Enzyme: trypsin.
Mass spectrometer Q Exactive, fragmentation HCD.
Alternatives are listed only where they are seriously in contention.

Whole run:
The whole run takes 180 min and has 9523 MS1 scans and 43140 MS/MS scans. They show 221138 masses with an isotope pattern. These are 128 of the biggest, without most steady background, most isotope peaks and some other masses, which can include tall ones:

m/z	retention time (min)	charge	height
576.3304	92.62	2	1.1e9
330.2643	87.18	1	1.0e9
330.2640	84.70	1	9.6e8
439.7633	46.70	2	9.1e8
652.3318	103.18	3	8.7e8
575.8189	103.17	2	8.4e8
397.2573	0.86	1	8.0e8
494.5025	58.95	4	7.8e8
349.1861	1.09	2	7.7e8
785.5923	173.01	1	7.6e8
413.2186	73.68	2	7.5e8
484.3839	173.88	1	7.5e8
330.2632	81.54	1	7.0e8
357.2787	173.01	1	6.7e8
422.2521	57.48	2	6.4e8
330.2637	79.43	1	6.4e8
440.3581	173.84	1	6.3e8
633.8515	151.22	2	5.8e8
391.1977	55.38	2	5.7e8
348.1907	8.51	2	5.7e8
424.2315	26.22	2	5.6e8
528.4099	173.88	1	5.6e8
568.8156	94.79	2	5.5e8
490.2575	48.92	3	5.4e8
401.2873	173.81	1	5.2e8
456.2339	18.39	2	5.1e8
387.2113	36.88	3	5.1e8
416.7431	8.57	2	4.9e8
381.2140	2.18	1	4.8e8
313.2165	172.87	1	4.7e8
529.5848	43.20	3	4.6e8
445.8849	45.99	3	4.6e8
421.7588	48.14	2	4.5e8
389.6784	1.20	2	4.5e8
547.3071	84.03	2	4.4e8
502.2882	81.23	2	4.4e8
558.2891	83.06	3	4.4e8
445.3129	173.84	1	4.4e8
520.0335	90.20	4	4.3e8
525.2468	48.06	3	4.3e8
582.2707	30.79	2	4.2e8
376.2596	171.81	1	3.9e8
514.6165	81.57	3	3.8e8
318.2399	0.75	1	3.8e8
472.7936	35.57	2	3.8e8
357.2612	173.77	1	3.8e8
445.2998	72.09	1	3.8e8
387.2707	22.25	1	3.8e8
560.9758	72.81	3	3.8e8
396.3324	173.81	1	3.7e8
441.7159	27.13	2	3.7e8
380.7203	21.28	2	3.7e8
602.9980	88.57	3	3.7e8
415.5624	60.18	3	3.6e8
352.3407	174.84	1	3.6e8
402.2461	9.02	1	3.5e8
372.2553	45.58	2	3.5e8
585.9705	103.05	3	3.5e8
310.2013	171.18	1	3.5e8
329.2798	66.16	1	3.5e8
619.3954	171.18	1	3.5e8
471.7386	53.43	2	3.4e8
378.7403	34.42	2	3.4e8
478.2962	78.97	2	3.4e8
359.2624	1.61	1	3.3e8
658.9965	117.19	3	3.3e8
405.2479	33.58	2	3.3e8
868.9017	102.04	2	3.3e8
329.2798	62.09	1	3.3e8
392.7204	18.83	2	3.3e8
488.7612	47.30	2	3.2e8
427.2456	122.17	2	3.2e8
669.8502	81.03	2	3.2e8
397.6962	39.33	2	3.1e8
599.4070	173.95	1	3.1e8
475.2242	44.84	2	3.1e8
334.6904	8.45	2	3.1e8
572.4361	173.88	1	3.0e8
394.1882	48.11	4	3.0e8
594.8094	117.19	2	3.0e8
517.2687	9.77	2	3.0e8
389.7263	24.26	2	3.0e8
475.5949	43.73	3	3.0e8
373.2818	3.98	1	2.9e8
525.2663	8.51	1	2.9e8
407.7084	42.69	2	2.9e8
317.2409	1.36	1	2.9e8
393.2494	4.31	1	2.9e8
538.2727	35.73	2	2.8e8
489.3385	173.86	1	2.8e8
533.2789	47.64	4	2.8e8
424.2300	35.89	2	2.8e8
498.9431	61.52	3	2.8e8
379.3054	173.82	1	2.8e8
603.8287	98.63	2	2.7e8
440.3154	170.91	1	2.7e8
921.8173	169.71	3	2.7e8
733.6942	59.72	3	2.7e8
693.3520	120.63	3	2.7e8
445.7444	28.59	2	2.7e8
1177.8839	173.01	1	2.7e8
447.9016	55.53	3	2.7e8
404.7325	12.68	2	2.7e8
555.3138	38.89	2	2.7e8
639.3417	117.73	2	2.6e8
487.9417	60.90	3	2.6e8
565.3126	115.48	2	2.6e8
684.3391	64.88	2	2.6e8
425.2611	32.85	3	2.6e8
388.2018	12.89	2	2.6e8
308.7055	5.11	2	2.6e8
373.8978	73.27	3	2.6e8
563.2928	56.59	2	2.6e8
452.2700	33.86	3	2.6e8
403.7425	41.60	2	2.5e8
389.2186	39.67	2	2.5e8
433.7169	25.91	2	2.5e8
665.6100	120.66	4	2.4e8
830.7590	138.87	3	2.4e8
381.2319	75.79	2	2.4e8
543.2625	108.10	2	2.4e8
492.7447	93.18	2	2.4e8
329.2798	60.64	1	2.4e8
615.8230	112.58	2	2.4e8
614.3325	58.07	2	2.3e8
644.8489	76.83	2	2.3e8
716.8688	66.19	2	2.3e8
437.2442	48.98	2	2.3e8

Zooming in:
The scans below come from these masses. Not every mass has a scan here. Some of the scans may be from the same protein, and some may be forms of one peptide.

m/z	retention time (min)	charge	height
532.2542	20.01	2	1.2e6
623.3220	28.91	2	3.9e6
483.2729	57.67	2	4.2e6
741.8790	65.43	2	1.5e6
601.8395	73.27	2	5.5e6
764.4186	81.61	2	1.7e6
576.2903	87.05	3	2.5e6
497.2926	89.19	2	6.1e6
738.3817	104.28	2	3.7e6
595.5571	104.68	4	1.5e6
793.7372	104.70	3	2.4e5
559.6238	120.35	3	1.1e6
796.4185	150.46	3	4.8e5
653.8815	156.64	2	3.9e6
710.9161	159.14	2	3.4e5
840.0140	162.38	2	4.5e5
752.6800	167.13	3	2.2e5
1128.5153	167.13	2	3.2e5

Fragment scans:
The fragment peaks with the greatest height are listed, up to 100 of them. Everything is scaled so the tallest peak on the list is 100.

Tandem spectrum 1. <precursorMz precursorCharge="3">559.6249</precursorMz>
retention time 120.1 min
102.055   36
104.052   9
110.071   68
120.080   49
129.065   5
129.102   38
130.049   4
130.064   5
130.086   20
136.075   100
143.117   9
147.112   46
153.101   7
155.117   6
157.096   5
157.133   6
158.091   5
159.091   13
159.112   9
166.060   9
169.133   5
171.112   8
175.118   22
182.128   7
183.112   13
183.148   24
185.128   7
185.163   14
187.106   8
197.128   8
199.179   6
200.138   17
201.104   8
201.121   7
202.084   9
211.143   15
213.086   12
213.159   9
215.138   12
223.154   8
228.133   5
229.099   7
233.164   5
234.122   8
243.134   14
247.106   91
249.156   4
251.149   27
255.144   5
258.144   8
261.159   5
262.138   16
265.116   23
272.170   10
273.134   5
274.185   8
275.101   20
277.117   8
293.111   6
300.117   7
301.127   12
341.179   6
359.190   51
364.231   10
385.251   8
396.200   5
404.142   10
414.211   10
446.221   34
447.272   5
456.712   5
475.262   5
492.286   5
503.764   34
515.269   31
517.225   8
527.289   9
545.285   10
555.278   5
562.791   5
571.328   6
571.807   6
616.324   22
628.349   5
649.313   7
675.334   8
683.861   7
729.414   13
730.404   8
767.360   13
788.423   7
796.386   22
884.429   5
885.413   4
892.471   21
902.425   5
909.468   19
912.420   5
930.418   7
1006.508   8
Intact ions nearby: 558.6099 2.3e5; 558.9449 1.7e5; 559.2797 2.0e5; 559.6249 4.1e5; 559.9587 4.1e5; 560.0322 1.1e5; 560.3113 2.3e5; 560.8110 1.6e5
Ranking:
1) EYELLHYLAVSPDK | high
Peak annotations: 102.06 is a1; 110.07 is imm(H); 129.10 is y1-H2O; 130.09 is y1-NH3; 136.08 is imm(Y); 143.12 is internal-AV-CO; 147.11 is y1; 157.13 is internal-LA-CO; 159.11 is internal-VS-CO; 171.11 is internal-AV; 185.13 is internal-LA; 187.11 is internal-VS; 213.09 is internal-PD; 215.14 is internal-EL-CO; 223.15 is internal-LH-CO; 243.13 is internal-EL; 251.15 is internal-LH; 258.14 is internal-AVS; 262.14 is y2; 265.12 is a2; 273.13 is internal-HY-CO; 275.10 is b2-H2O; 293.11 is b2; 300.12 is internal-SPD; 301.13 is internal-HY; 341.18 is y3-H2O; 359.19 is y3; 364.23 is internal-LLH; 404.14 is b3-H2O; 414.21 is internal-LHY; 446.22 is y4; 515.27 is y9++; 517.23 is b4-H2O; 545.29 is y5; 571.81 is y10++; 616.32 is y6; 628.35 is y11++; 683.86 is y12-H2O++; 729.41 is y7; 767.36 is b6-H2O; 892.47 is y8

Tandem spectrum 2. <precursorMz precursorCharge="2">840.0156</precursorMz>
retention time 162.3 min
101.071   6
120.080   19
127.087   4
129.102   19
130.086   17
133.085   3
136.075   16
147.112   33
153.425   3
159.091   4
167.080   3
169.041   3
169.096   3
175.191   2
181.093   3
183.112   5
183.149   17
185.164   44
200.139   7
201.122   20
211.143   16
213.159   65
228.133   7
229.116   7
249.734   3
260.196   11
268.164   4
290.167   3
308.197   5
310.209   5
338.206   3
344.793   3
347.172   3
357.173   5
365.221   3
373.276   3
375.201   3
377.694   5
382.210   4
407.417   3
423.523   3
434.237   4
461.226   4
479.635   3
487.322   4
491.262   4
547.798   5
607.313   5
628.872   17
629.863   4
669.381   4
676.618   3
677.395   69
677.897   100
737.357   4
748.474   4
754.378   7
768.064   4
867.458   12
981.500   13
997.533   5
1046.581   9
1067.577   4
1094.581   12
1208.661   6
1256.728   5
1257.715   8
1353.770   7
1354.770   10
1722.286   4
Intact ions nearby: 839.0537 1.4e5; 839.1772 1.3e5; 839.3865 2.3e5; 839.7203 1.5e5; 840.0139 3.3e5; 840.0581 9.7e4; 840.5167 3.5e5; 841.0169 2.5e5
Ranking:
1) LVIPPLGNQFINLIK | high
Peak annotations: 101.07 is imm(Q); 120.08 is imm(F); 129.10 is y1-H2O; 130.09 is y1-NH3; 147.11 is y1; 183.15 is internal-IP-CO; 185.16 is a2; 200.14 is internal-IN-CO; 211.14 is internal-IP; 213.16 is b2; 228.13 is internal-IN; 260.20 is y2; 268.16 is internal-PLG; 308.20 is internal-IPP; 310.21 is internal-VIP; 373.28 is y3; 375.20 is internal-FIN; 382.21 is internal-PLGN; 487.32 is y4; 607.31 is internal-PPLGNQ; 628.87 is y11++; 677.40 is y12++; 677.90 is y12++ isotope; 1046.58 is y9; 1256.73 is y11; 1353.77 is y12; 1354.77 is y12 isotope

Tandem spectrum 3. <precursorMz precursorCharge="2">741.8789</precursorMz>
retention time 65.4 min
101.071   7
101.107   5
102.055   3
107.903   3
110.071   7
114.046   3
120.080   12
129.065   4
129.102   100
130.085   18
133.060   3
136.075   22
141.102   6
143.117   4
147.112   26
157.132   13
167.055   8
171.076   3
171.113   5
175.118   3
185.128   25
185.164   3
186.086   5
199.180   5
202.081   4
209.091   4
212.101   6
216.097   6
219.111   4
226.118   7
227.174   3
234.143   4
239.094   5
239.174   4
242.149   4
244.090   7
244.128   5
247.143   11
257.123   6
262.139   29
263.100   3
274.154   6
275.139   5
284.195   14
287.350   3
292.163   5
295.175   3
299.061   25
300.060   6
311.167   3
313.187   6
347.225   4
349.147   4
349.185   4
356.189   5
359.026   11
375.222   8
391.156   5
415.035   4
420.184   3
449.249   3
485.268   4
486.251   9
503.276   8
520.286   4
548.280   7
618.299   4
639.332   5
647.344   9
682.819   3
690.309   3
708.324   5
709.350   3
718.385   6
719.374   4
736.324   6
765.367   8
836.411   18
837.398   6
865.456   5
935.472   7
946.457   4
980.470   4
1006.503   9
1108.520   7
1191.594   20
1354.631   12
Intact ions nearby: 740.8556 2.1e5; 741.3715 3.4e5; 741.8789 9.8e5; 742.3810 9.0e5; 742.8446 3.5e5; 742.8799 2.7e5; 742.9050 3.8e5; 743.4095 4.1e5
Ranking:
1) KYGGAAVAFDQIDK | high
Peak annotations: 101.07 is imm(Q); 101.11 is a1; 120.08 is imm(F); 129.10 is y1-H2O; 130.09 is y1-NH3; 136.08 is imm(Y); 147.11 is y1; 186.09 is internal-GGA; 242.15 is internal-AAV; 244.13 is y2-H2O; 257.12 is internal-GGAA; 262.14 is y2; 274.15 is b2-H2O; 275.14 is b2-NH3; 292.16 is b2; 313.19 is internal-AAVA; 349.15 is internal-YGGA; 349.19 is b3; 375.22 is y3; 391.16 is internal-FDQ; 485.27 is y4-H2O; 486.25 is y4-NH3; 503.28 is y4; 520.29 is a6; 548.28 is b6; 618.30 is y5; 647.34 is b7; 718.39 is b8; 765.37 is y6; 836.41 is y7; 865.46 is b9; 935.47 is y8; 980.47 is b10; 1006.50 is y9; 1108.52 is b11; 1191.59 is y12; 1354.63 is y13

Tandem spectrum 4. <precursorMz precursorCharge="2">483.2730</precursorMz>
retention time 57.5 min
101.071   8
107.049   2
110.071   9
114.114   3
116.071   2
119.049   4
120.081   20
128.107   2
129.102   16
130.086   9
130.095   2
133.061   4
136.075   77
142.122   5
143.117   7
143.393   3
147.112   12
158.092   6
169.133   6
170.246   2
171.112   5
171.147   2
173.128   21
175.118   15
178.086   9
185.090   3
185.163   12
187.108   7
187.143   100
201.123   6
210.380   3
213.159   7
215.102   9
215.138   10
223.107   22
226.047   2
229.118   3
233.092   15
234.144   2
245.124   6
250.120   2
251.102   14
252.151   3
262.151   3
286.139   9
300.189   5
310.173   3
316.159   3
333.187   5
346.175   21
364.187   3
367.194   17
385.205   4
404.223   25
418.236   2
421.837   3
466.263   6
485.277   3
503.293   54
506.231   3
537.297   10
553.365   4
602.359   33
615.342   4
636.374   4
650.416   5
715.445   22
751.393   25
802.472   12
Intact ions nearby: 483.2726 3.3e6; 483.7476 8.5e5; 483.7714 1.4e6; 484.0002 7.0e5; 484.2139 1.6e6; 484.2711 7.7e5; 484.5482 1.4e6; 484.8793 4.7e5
Ranking:
1) YSLVVAASR | high
Peak annotations: 136.08 is imm(Y); 143.12 is internal-VA-CO; 158.09 is y1-NH3; 171.11 is internal-VA; 173.13 is internal-SL-CO; 175.12 is y1; 185.16 is internal-LV-CO; 201.12 is internal-SL; 213.16 is internal-LV; 223.11 is a2; 233.09 is b2-H2O; 245.12 is y2-NH3; 251.10 is b2; 252.15 is y5++; 262.15 is y2; 300.19 is internal-SLV; 316.16 is y3-NH3; 333.19 is y3; 346.18 is b3-H2O; 364.19 is b3; 404.22 is y4; 485.28 is y5-H2O; 503.29 is y5; 602.36 is y6; 615.34 is b6-H2O; 715.45 is y7; 802.47 is y8

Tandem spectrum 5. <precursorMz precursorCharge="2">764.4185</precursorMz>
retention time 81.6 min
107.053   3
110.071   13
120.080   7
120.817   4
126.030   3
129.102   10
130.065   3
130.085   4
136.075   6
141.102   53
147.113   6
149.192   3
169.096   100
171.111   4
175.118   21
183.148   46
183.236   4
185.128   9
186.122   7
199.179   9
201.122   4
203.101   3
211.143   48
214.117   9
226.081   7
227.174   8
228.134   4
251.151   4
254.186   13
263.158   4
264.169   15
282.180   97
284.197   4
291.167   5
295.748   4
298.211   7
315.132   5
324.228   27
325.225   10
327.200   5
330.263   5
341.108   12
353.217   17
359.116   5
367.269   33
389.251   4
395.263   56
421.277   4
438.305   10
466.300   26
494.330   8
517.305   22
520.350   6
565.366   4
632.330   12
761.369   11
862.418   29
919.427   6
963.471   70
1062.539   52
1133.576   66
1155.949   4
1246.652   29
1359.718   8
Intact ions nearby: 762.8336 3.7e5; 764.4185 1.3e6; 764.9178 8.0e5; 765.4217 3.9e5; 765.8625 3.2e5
Ranking:
1) APIIAVTTEDQTLR | high
Peak annotations: 141.10 is a2; 169.10 is b2; 171.11 is internal-AV; 175.12 is y1; 183.15 is internal-PI-CO; 185.13 is internal-IA; 199.18 is internal-II-CO; 201.12 is internal-VT; 203.10 is internal-TT; 211.14 is internal-PI; 227.17 is internal-II; 254.19 is a3; 264.17 is b3-H2O; 282.18 is b3; 284.20 is internal-IAV; 298.21 is internal-IIA; 324.23 is internal-PII; 367.27 is a4; 389.25 is y3; 395.26 is b4; 438.31 is a5; 466.30 is b5; 494.33 is internal-PIIAV; 517.31 is y4; 565.37 is b6; 632.33 is y5; 761.37 is y6; 862.42 is y7; 963.47 is y8; 1062.54 is y9; 1133.58 is y10; 1246.65 is y11

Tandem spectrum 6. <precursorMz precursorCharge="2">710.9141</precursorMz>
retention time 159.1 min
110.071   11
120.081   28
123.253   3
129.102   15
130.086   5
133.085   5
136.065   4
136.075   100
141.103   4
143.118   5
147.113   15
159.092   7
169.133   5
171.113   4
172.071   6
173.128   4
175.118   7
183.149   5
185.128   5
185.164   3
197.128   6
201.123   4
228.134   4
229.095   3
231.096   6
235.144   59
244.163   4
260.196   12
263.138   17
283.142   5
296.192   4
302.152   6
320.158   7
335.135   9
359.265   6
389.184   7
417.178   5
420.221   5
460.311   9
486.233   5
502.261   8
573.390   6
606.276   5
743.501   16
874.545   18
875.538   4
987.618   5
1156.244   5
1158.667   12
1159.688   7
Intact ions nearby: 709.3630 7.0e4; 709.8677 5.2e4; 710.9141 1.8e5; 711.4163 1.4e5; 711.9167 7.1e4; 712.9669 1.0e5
Ranking:
1) VYGNLMGLLTVLK | high
Peak annotations: 129.10 is y1-H2O; 130.09 is y1-NH3; 136.08 is imm(Y); 143.12 is internal-GL-CO; 147.11 is y1; 171.11 is internal-GL; 172.07 is internal-GN; 173.13 is internal-TV-CO; 201.12 is internal-TV; 228.13 is internal-NL; 235.14 is a2; 260.20 is y2; 263.14 is b2; 302.15 is b3-H2O; 320.16 is b3; 335.14 is internal-YGN; 359.27 is y3; 417.18 is b4-NH3; 460.31 is y4; 573.39 is y5; 743.50 is y7; 874.55 is y8; 987.62 is y9

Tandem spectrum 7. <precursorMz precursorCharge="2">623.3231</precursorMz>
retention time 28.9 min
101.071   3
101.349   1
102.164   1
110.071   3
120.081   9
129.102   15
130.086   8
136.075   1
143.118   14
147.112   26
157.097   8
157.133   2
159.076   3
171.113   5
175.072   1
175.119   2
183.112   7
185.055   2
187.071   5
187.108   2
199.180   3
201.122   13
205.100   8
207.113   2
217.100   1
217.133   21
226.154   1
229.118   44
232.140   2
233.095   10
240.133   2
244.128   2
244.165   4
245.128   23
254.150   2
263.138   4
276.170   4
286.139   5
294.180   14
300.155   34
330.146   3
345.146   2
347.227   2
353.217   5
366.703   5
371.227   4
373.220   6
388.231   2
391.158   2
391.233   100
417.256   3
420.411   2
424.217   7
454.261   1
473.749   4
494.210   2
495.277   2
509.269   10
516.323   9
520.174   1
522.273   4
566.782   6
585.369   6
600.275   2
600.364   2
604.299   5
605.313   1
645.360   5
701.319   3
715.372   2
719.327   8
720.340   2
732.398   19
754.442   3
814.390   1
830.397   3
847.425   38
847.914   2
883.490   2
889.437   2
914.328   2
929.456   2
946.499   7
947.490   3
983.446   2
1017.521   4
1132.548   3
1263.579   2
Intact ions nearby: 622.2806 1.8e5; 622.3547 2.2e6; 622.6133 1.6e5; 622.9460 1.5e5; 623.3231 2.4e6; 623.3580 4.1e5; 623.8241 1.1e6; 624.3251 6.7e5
Ranking:
1) LDAVDSEVNRK | high
Peak annotations: 129.10 is y1-H2O; 130.09 is y1-NH3; 147.11 is y1; 201.12 is a2; 229.12 is b2; 286.14 is internal-DAV; 300.16 is b3; 366.70 is y6++; 417.26 is y3; 424.22 is y7++; 473.75 is y8++; 509.27 is y9++; 516.32 is y4; 566.78 is y10++; 645.36 is y5; 715.37 is y6-NH3; 732.40 is y6; 830.40 is y7-NH3; 847.43 is y7; 946.50 is y8; 1017.52 is y9; 1132.55 is y10

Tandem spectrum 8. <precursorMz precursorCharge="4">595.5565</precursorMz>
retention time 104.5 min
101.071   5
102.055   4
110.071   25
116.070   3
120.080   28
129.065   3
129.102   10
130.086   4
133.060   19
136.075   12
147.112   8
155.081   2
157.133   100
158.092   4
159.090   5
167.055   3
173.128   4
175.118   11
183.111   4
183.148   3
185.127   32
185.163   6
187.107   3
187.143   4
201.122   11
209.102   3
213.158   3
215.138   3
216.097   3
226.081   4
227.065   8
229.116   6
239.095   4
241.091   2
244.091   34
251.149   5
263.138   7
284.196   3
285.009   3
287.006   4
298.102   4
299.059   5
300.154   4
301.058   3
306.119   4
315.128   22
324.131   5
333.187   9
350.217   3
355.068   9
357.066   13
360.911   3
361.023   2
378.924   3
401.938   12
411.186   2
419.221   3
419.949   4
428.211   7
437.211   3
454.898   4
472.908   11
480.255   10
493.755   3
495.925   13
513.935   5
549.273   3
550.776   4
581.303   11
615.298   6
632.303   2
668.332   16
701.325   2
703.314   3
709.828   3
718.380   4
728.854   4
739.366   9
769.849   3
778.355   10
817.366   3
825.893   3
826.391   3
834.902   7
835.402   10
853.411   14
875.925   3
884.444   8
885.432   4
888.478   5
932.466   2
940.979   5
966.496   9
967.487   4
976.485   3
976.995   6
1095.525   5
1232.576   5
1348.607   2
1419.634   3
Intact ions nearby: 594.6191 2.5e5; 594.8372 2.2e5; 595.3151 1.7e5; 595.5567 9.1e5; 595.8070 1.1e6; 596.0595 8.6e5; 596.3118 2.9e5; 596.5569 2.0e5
Ranking:
1) ALDQALVLHADHELNASTFSAR | high
Peak annotations: 101.07 is imm(Q); 102.06 is imm(E); 110.07 is imm(H); 120.08 is imm(F); 157.13 is a2; 158.09 is y1-NH3; 175.12 is y1; 185.13 is b2; 185.16 is internal-LV-CO; 201.12 is internal-LD-CO; 209.10 is internal-HA; 213.16 is internal-LV; 216.10 is internal-DQ-CO; 229.12 is internal-LD; 244.09 is internal-DQ; 251.15 is internal-LH; 284.20 is internal-ALV; 300.15 is b3; 315.13 is internal-DQA; 324.13 is internal-HAD; 333.19 is y3; 350.22 is internal-VLH; 411.19 is b4-NH3; 428.21 is b4; 437.21 is internal-LHAD; 480.26 is y4; 581.30 is y5; 668.33 is y6; 701.33 is y13-NH3++; 709.83 is y13++; 739.37 is y7; 769.85 is y14-NH3++; 778.36 is y14++; 825.89 is y15-H2O++; 826.39 is y15-NH3++; 834.90 is y15++; 835.40 is y8-H2O; 853.41 is y8; 875.93 is y16-NH3++; 884.44 is y16++; 932.47 is y17-NH3++; 940.98 is y17++; 966.50 is y9; 967.49 is y18-H2O++; 1095.53 is y10

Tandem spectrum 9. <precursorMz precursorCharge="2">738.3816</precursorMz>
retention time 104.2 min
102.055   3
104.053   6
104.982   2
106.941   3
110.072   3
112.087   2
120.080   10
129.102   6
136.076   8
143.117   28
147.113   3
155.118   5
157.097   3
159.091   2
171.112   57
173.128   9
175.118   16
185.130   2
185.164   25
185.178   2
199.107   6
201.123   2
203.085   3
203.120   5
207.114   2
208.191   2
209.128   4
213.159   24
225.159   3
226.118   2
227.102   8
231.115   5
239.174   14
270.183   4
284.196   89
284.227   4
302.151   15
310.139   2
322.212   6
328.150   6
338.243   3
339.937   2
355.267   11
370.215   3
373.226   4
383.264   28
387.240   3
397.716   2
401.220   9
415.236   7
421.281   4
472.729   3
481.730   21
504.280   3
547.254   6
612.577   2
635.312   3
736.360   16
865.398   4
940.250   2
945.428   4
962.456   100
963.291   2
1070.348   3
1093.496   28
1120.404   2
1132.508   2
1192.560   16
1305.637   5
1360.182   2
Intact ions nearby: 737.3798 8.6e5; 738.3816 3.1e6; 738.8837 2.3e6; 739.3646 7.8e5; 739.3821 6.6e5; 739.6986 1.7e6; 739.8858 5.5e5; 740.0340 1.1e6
Ranking:
1) AVIVMPETMSLER | high
Peak annotations: 102.06 is imm(E); 104.05 is imm(M); 112.09 is imm(R-NH3); 143.12 is a2; 171.11 is b2; 173.13 is internal-SL-CO; 175.12 is y1; 185.16 is internal-VI-CO; 199.11 is internal-PE-CO; 201.12 is internal-SL; 203.12 is internal-VM-CO; 213.16 is internal-VI; 227.10 is internal-PE; 231.12 is internal-VM; 284.20 is b3; 310.14 is internal-PET-H2O; 328.15 is internal-PET; 355.27 is a4; 383.26 is b4; 472.73 is y8-H2O++; 481.73 is y8++; 504.28 is y4; 547.25 is y9++; 635.31 is y5; 736.36 is y6; 865.40 is y7; 945.43 is y8-NH3; 962.46 is y8; 1093.50 is y9; 1192.56 is y10; 1305.64 is y11

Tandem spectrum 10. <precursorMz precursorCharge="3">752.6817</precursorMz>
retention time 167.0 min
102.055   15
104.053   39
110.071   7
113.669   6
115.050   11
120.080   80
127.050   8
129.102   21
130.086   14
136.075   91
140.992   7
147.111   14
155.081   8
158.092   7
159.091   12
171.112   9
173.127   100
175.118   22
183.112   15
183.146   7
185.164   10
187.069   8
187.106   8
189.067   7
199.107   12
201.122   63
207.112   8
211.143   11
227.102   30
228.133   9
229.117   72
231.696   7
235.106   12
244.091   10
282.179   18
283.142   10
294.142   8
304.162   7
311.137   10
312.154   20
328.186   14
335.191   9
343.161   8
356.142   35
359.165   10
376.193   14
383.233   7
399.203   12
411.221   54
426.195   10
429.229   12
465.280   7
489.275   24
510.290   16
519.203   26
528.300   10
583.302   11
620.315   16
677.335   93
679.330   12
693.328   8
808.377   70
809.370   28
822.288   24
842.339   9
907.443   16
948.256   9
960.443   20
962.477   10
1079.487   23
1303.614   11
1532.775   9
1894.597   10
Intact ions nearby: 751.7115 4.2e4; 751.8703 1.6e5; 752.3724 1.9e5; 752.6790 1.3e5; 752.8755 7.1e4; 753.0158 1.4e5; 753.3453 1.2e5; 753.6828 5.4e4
Ranking:
1) VEVTVPEEYMGDVMGMLNSR | high
Peak annotations: 102.06 is imm(E); 104.05 is imm(M); 136.08 is imm(Y); 158.09 is y1-NH3; 175.12 is y1; 189.07 is internal-MG; 199.11 is internal-PE-CO; 201.12 is a2; 227.10 is internal-PE; 228.13 is internal-LN; 229.12 is b2; 328.19 is b3; 356.14 is internal-PEE; 359.17 is y3-NH3; 376.19 is y3; 411.22 is b4-H2O; 429.23 is b4; 489.28 is y4; 510.29 is b5-H2O; 519.20 is internal-PEEY; 528.30 is b5; 620.32 is y5; 677.34 is y6; 808.38 is y7; 907.44 is y8; 1079.49 is y10

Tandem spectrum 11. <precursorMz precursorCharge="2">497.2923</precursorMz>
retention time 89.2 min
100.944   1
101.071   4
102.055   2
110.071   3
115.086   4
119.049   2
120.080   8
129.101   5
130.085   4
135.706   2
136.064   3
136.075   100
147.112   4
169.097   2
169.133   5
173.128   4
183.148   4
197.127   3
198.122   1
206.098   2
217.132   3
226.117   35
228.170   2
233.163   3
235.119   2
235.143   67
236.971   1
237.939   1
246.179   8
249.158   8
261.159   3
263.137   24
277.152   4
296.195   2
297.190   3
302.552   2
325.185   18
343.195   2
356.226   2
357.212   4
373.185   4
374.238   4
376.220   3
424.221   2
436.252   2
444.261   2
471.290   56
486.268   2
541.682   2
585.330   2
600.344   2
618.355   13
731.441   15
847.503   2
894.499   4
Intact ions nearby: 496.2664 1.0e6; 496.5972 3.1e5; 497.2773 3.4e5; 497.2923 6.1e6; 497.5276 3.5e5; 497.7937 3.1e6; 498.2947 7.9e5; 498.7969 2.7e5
Ranking:
1) VYLFPQVK | high
Peak annotations: 101.07 is imm(Q); 120.08 is imm(F); 129.10 is y1-H2O; 130.09 is y1-NH3; 136.08 is imm(Y); 147.11 is y1; 198.12 is internal-PQ-CO; 226.12 is internal-PQ; 228.17 is y2-H2O; 233.16 is internal-LF-CO; 235.14 is a2; 246.18 is y2; 249.16 is internal-YL-CO; 261.16 is internal-LF; 263.14 is b2; 277.15 is internal-YL; 325.19 is internal-PQV; 356.23 is y3-H2O; 357.21 is y3-NH3; 373.19 is internal-FPQ; 374.24 is y3; 376.22 is b3; 424.22 is internal-YLF; 471.29 is y4; 486.27 is internal-LFPQ; 618.36 is y5; 731.44 is y6; 894.50 is y7

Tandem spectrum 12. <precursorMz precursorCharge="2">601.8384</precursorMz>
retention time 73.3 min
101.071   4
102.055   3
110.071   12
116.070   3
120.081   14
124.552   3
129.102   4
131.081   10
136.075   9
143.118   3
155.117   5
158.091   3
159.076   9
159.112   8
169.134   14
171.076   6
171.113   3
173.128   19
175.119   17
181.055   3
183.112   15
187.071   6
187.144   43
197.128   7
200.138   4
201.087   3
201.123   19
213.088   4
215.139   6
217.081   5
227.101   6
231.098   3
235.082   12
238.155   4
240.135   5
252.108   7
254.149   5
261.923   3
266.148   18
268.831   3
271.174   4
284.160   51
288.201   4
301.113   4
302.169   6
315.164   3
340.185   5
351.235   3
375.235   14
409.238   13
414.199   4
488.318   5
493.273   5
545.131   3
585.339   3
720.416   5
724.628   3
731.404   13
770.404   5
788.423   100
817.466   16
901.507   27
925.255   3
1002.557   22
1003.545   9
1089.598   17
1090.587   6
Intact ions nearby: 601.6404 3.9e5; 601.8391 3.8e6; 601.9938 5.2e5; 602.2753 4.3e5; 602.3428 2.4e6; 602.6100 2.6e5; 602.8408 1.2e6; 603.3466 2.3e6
Ranking:
1) ISTIGENISIR | high
Peak annotations: 102.06 is imm(E); 143.12 is internal-IG-CO; 158.09 is y1-NH3; 159.08 is internal-GE-CO; 171.11 is internal-IG; 173.13 is a2; 175.12 is y1; 183.11 is b2-H2O; 187.07 is internal-GE; 187.14 is internal-TI-CO; 197.13 is internal-TI-H2O; 201.12 is b2; 215.14 is internal-TI; 271.17 is y2-NH3; 284.16 is b3-H2O; 288.20 is y2; 301.11 is internal-GEN; 302.17 is b3; 315.16 is internal-NIS; 375.24 is y3; 414.20 is internal-IGEN; 488.32 is y4; 493.27 is y9-NH3++; 585.34 is y5-NH3; 731.40 is y6; 770.40 is y7-H2O; 788.42 is y7; 901.51 is y8; 1002.56 is y9; 1089.60 is y10

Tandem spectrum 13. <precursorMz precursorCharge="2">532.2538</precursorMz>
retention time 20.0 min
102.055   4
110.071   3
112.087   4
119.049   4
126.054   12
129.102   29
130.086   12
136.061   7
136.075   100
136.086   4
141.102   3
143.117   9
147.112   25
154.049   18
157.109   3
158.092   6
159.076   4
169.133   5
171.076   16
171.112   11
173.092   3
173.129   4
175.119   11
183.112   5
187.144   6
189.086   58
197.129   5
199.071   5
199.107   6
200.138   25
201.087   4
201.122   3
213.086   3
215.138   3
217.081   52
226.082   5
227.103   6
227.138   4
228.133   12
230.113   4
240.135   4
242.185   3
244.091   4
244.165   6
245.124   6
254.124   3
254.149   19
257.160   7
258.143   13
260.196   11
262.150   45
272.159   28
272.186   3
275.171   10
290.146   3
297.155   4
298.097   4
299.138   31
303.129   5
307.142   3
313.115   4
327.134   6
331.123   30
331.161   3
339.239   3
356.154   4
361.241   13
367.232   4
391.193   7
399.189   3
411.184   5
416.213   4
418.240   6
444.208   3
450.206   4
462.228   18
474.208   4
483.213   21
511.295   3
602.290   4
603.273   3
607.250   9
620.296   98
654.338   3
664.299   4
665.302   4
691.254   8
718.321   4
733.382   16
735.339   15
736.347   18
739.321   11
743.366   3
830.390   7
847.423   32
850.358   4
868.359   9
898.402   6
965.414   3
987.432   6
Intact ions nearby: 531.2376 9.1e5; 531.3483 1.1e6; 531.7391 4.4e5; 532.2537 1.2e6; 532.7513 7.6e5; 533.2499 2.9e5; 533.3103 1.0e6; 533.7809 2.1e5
Ranking:
1) SENLSAAESR | high
Peak annotations: 102.06 is imm(E); 112.09 is imm(R-NH3); 157.11 is y1-H2O; 158.09 is y1-NH3; 175.12 is y1; 189.09 is a2; 199.07 is b2-H2O; 217.08 is b2; 230.11 is internal-SAA; 245.12 is y2-NH3; 254.15 is internal-LSA-H2O; 262.15 is y2; 272.16 is internal-LSA; 303.13 is a3; 313.12 is b3-H2O; 331.12 is b3; 391.19 is y3; 416.21 is a4; 444.21 is b4; 462.23 is y4; 602.29 is y6-H2O; 603.27 is y6-NH3; 620.30 is y6; 733.38 is y7; 830.39 is y8-NH3; 847.42 is y8

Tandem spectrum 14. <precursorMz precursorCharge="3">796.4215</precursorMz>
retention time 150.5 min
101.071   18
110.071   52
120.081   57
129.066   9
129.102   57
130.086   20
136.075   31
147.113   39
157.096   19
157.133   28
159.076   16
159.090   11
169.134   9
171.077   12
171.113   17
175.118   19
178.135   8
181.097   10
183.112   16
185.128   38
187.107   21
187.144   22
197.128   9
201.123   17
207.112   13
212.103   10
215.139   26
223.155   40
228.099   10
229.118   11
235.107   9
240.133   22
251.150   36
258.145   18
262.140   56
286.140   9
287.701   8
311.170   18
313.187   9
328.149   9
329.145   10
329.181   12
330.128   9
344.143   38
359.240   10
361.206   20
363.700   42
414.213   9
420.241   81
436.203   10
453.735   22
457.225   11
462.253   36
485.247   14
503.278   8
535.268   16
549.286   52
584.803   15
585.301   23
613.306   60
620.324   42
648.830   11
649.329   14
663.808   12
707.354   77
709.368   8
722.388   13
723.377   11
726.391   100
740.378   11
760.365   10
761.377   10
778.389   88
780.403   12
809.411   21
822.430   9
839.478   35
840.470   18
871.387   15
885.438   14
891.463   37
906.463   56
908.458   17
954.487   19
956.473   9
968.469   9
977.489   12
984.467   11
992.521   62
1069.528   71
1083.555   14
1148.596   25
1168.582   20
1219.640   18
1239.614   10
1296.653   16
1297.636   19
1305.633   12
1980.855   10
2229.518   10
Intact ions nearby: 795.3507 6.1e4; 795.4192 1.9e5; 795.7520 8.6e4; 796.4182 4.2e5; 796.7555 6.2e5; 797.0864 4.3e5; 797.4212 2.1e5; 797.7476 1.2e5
Ranking:
1) HIYAQLIDDVAGVTLASASTVDK | high
Peak annotations: 101.07 is imm(Q); 110.07 is imm(H); 129.07 is internal-AG; 129.10 is y1-H2O; 130.09 is y1-NH3; 136.08 is imm(Y); 147.11 is y1; 157.10 is internal-GV; 157.13 is internal-LA-CO; 159.08 is internal-AS; 171.11 is internal-VA; 183.11 is internal-VT-H2O; 185.13 is internal-LA; 187.14 is internal-TL-CO; 197.13 is internal-TL-H2O; 201.12 is internal-VT; 207.11 is internal-YA-CO; 215.14 is internal-TL; 223.16 is a2; 229.12 is internal-ID; 235.11 is internal-YA; 240.13 is internal-GVT-H2O; 251.15 is b2; 258.15 is internal-GVT; 262.14 is y2; 286.14 is internal-DVA; 313.19 is internal-AQL; 329.18 is internal-AGVT; 330.13 is internal-DDV; 344.14 is internal-IDD; 361.21 is y3; 363.70 is b6++; 414.21 is b3; 420.24 is b7++; 457.23 is internal-LIDD; 462.25 is y4; 485.25 is b4; 535.27 is b9++; 549.29 is y5; 584.80 is b10++; 613.31 is b5; 620.32 is y6; 648.83 is b12++; 649.33 is b12++ isotope; 707.35 is y7; 709.37 is b6-NH3; 726.39 is b6; 740.38 is b14-NH3++; 778.39 is y8; 822.43 is y17-H2O++; 839.48 is b7; 891.46 is y9; 954.49 is b8; 992.52 is y10; 1069.53 is b9; 1148.60 is y12; 1168.58 is b10; 1219.64 is y13; 1239.61 is b11; 1296.65 is b12

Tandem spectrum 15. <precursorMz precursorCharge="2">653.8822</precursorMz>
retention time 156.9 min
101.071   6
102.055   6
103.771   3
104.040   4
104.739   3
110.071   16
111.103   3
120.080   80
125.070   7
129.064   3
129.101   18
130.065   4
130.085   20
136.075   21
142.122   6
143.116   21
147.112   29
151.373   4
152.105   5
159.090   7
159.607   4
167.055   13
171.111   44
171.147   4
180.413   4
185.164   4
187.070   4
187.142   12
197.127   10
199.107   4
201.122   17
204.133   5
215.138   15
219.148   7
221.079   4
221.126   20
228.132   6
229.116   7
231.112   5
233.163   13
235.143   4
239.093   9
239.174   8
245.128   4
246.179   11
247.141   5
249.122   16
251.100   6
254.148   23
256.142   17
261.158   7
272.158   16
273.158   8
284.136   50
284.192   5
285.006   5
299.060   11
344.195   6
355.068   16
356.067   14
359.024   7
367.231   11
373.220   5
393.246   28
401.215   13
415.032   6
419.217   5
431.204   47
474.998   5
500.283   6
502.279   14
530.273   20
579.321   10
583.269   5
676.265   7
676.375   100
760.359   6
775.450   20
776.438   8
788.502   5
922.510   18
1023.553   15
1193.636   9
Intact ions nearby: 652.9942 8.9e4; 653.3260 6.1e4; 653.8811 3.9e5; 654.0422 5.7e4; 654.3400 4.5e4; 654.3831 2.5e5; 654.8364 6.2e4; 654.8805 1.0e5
Ranking:
1) IGITFVPWFVK | high
Peak annotations: 120.08 is imm(F); 129.10 is y1-H2O; 130.09 is y1-NH3; 143.12 is a2; 147.11 is y1; 159.09 is imm(W); 171.11 is b2; 246.18 is y2; 254.15 is internal-GIT-H2O; 272.16 is internal-GIT; 284.19 is b3; 344.20 is internal-FVP; 367.23 is b4-H2O; 393.25 is y3; 431.20 is internal-PWF; 530.27 is internal-FVPW; 579.32 is y4; 676.38 is y5; 775.45 is y6; 922.51 is y7; 1023.55 is y8

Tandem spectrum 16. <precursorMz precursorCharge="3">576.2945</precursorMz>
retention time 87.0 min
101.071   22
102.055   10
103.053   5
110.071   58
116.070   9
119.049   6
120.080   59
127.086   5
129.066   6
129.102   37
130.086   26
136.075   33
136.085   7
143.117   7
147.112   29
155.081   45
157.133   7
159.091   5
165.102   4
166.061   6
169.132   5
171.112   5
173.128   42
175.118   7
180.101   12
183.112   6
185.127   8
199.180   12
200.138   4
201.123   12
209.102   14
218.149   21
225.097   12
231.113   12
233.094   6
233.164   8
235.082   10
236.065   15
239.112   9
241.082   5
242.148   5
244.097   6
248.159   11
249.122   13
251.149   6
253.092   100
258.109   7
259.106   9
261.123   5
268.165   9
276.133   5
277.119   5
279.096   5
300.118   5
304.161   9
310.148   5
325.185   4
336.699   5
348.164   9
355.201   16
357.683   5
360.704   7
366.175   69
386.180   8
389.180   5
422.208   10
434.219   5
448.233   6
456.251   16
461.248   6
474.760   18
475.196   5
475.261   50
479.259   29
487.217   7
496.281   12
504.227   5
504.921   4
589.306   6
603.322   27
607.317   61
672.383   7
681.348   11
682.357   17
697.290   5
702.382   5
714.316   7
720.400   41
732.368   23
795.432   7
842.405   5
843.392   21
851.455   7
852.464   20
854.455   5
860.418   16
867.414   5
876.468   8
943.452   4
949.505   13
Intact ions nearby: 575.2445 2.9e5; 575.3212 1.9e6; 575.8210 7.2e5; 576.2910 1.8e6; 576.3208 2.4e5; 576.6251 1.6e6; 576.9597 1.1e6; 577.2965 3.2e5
Ranking:
1) DHLLQLM(ox)QEFTHAK | fairly high
Peak annotations: 101.07 is imm(Q); 102.06 is imm(E); 110.07 is imm(H); 120.08 is imm(F); 129.10 is y1-H2O; 130.09 is y1-NH3; 147.11 is y1; 200.14 is y2-H2O; 201.12 is y2-NH3; 209.10 is internal-HA; 218.15 is y2; 225.10 is a2; 231.11 is internal-FT-H2O; 235.08 is b2-H2O; 239.11 is internal-TH; 242.15 is internal-LQ; 249.12 is internal-FT; 251.15 is internal-HL; 253.09 is b2; 258.11 is internal-QE; 259.11 is internal-EF-H2O; 261.12 is internal-LM(ox); 277.12 is internal-EF; 304.16 is b5++; 310.15 is internal-THA; 348.16 is b3-H2O; 357.68 is y6-H2O++; 360.70 is b6++; 366.18 is b3; 386.18 is internal-FTH; 434.22 is b7++; 456.25 is y4; 461.25 is b4-H2O; 479.26 is b4; 504.23 is y8++; 589.31 is b5-H2O; 603.32 is y5; 607.32 is b5; 681.35 is y11++; 702.38 is b6-H2O; 720.40 is b6; 732.37 is y6; 842.41 is y7-H2O; 843.39 is y7-NH3; 860.42 is y7; 943.45 is y8-CH4SO

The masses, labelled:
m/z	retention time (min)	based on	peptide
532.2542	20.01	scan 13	SENLSAAESR
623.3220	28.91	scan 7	LDAVDSEVNRK
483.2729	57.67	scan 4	YSLVVAASR
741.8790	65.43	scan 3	KYGGAAVAFDQIDK
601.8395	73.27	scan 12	ISTIGENISIR
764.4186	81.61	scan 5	APIIAVTTEDQTLR
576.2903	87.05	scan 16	DHLLQLM(ox)QEFTHAK
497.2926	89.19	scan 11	VYLFPQVK
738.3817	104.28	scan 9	AVIVMPETMSLER
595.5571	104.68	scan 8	ALDQALVLHADHELNASTFSAR
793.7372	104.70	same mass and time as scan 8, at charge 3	ALDQALVLHADHELNASTFSAR
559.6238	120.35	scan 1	EYELLHYLAVSPDK
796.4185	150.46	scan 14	HIYAQLIDDVAGVTLASASTVDK
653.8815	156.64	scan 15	IGITFVPWFVK
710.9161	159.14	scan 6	VYGNLMGLLTVLK
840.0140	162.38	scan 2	LVIPPLGNQFINLIK
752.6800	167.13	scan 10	VEVTVPEEYMGDVMGMLNSR
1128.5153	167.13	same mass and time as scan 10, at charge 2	VEVTVPEEYMGDVMGMLNSR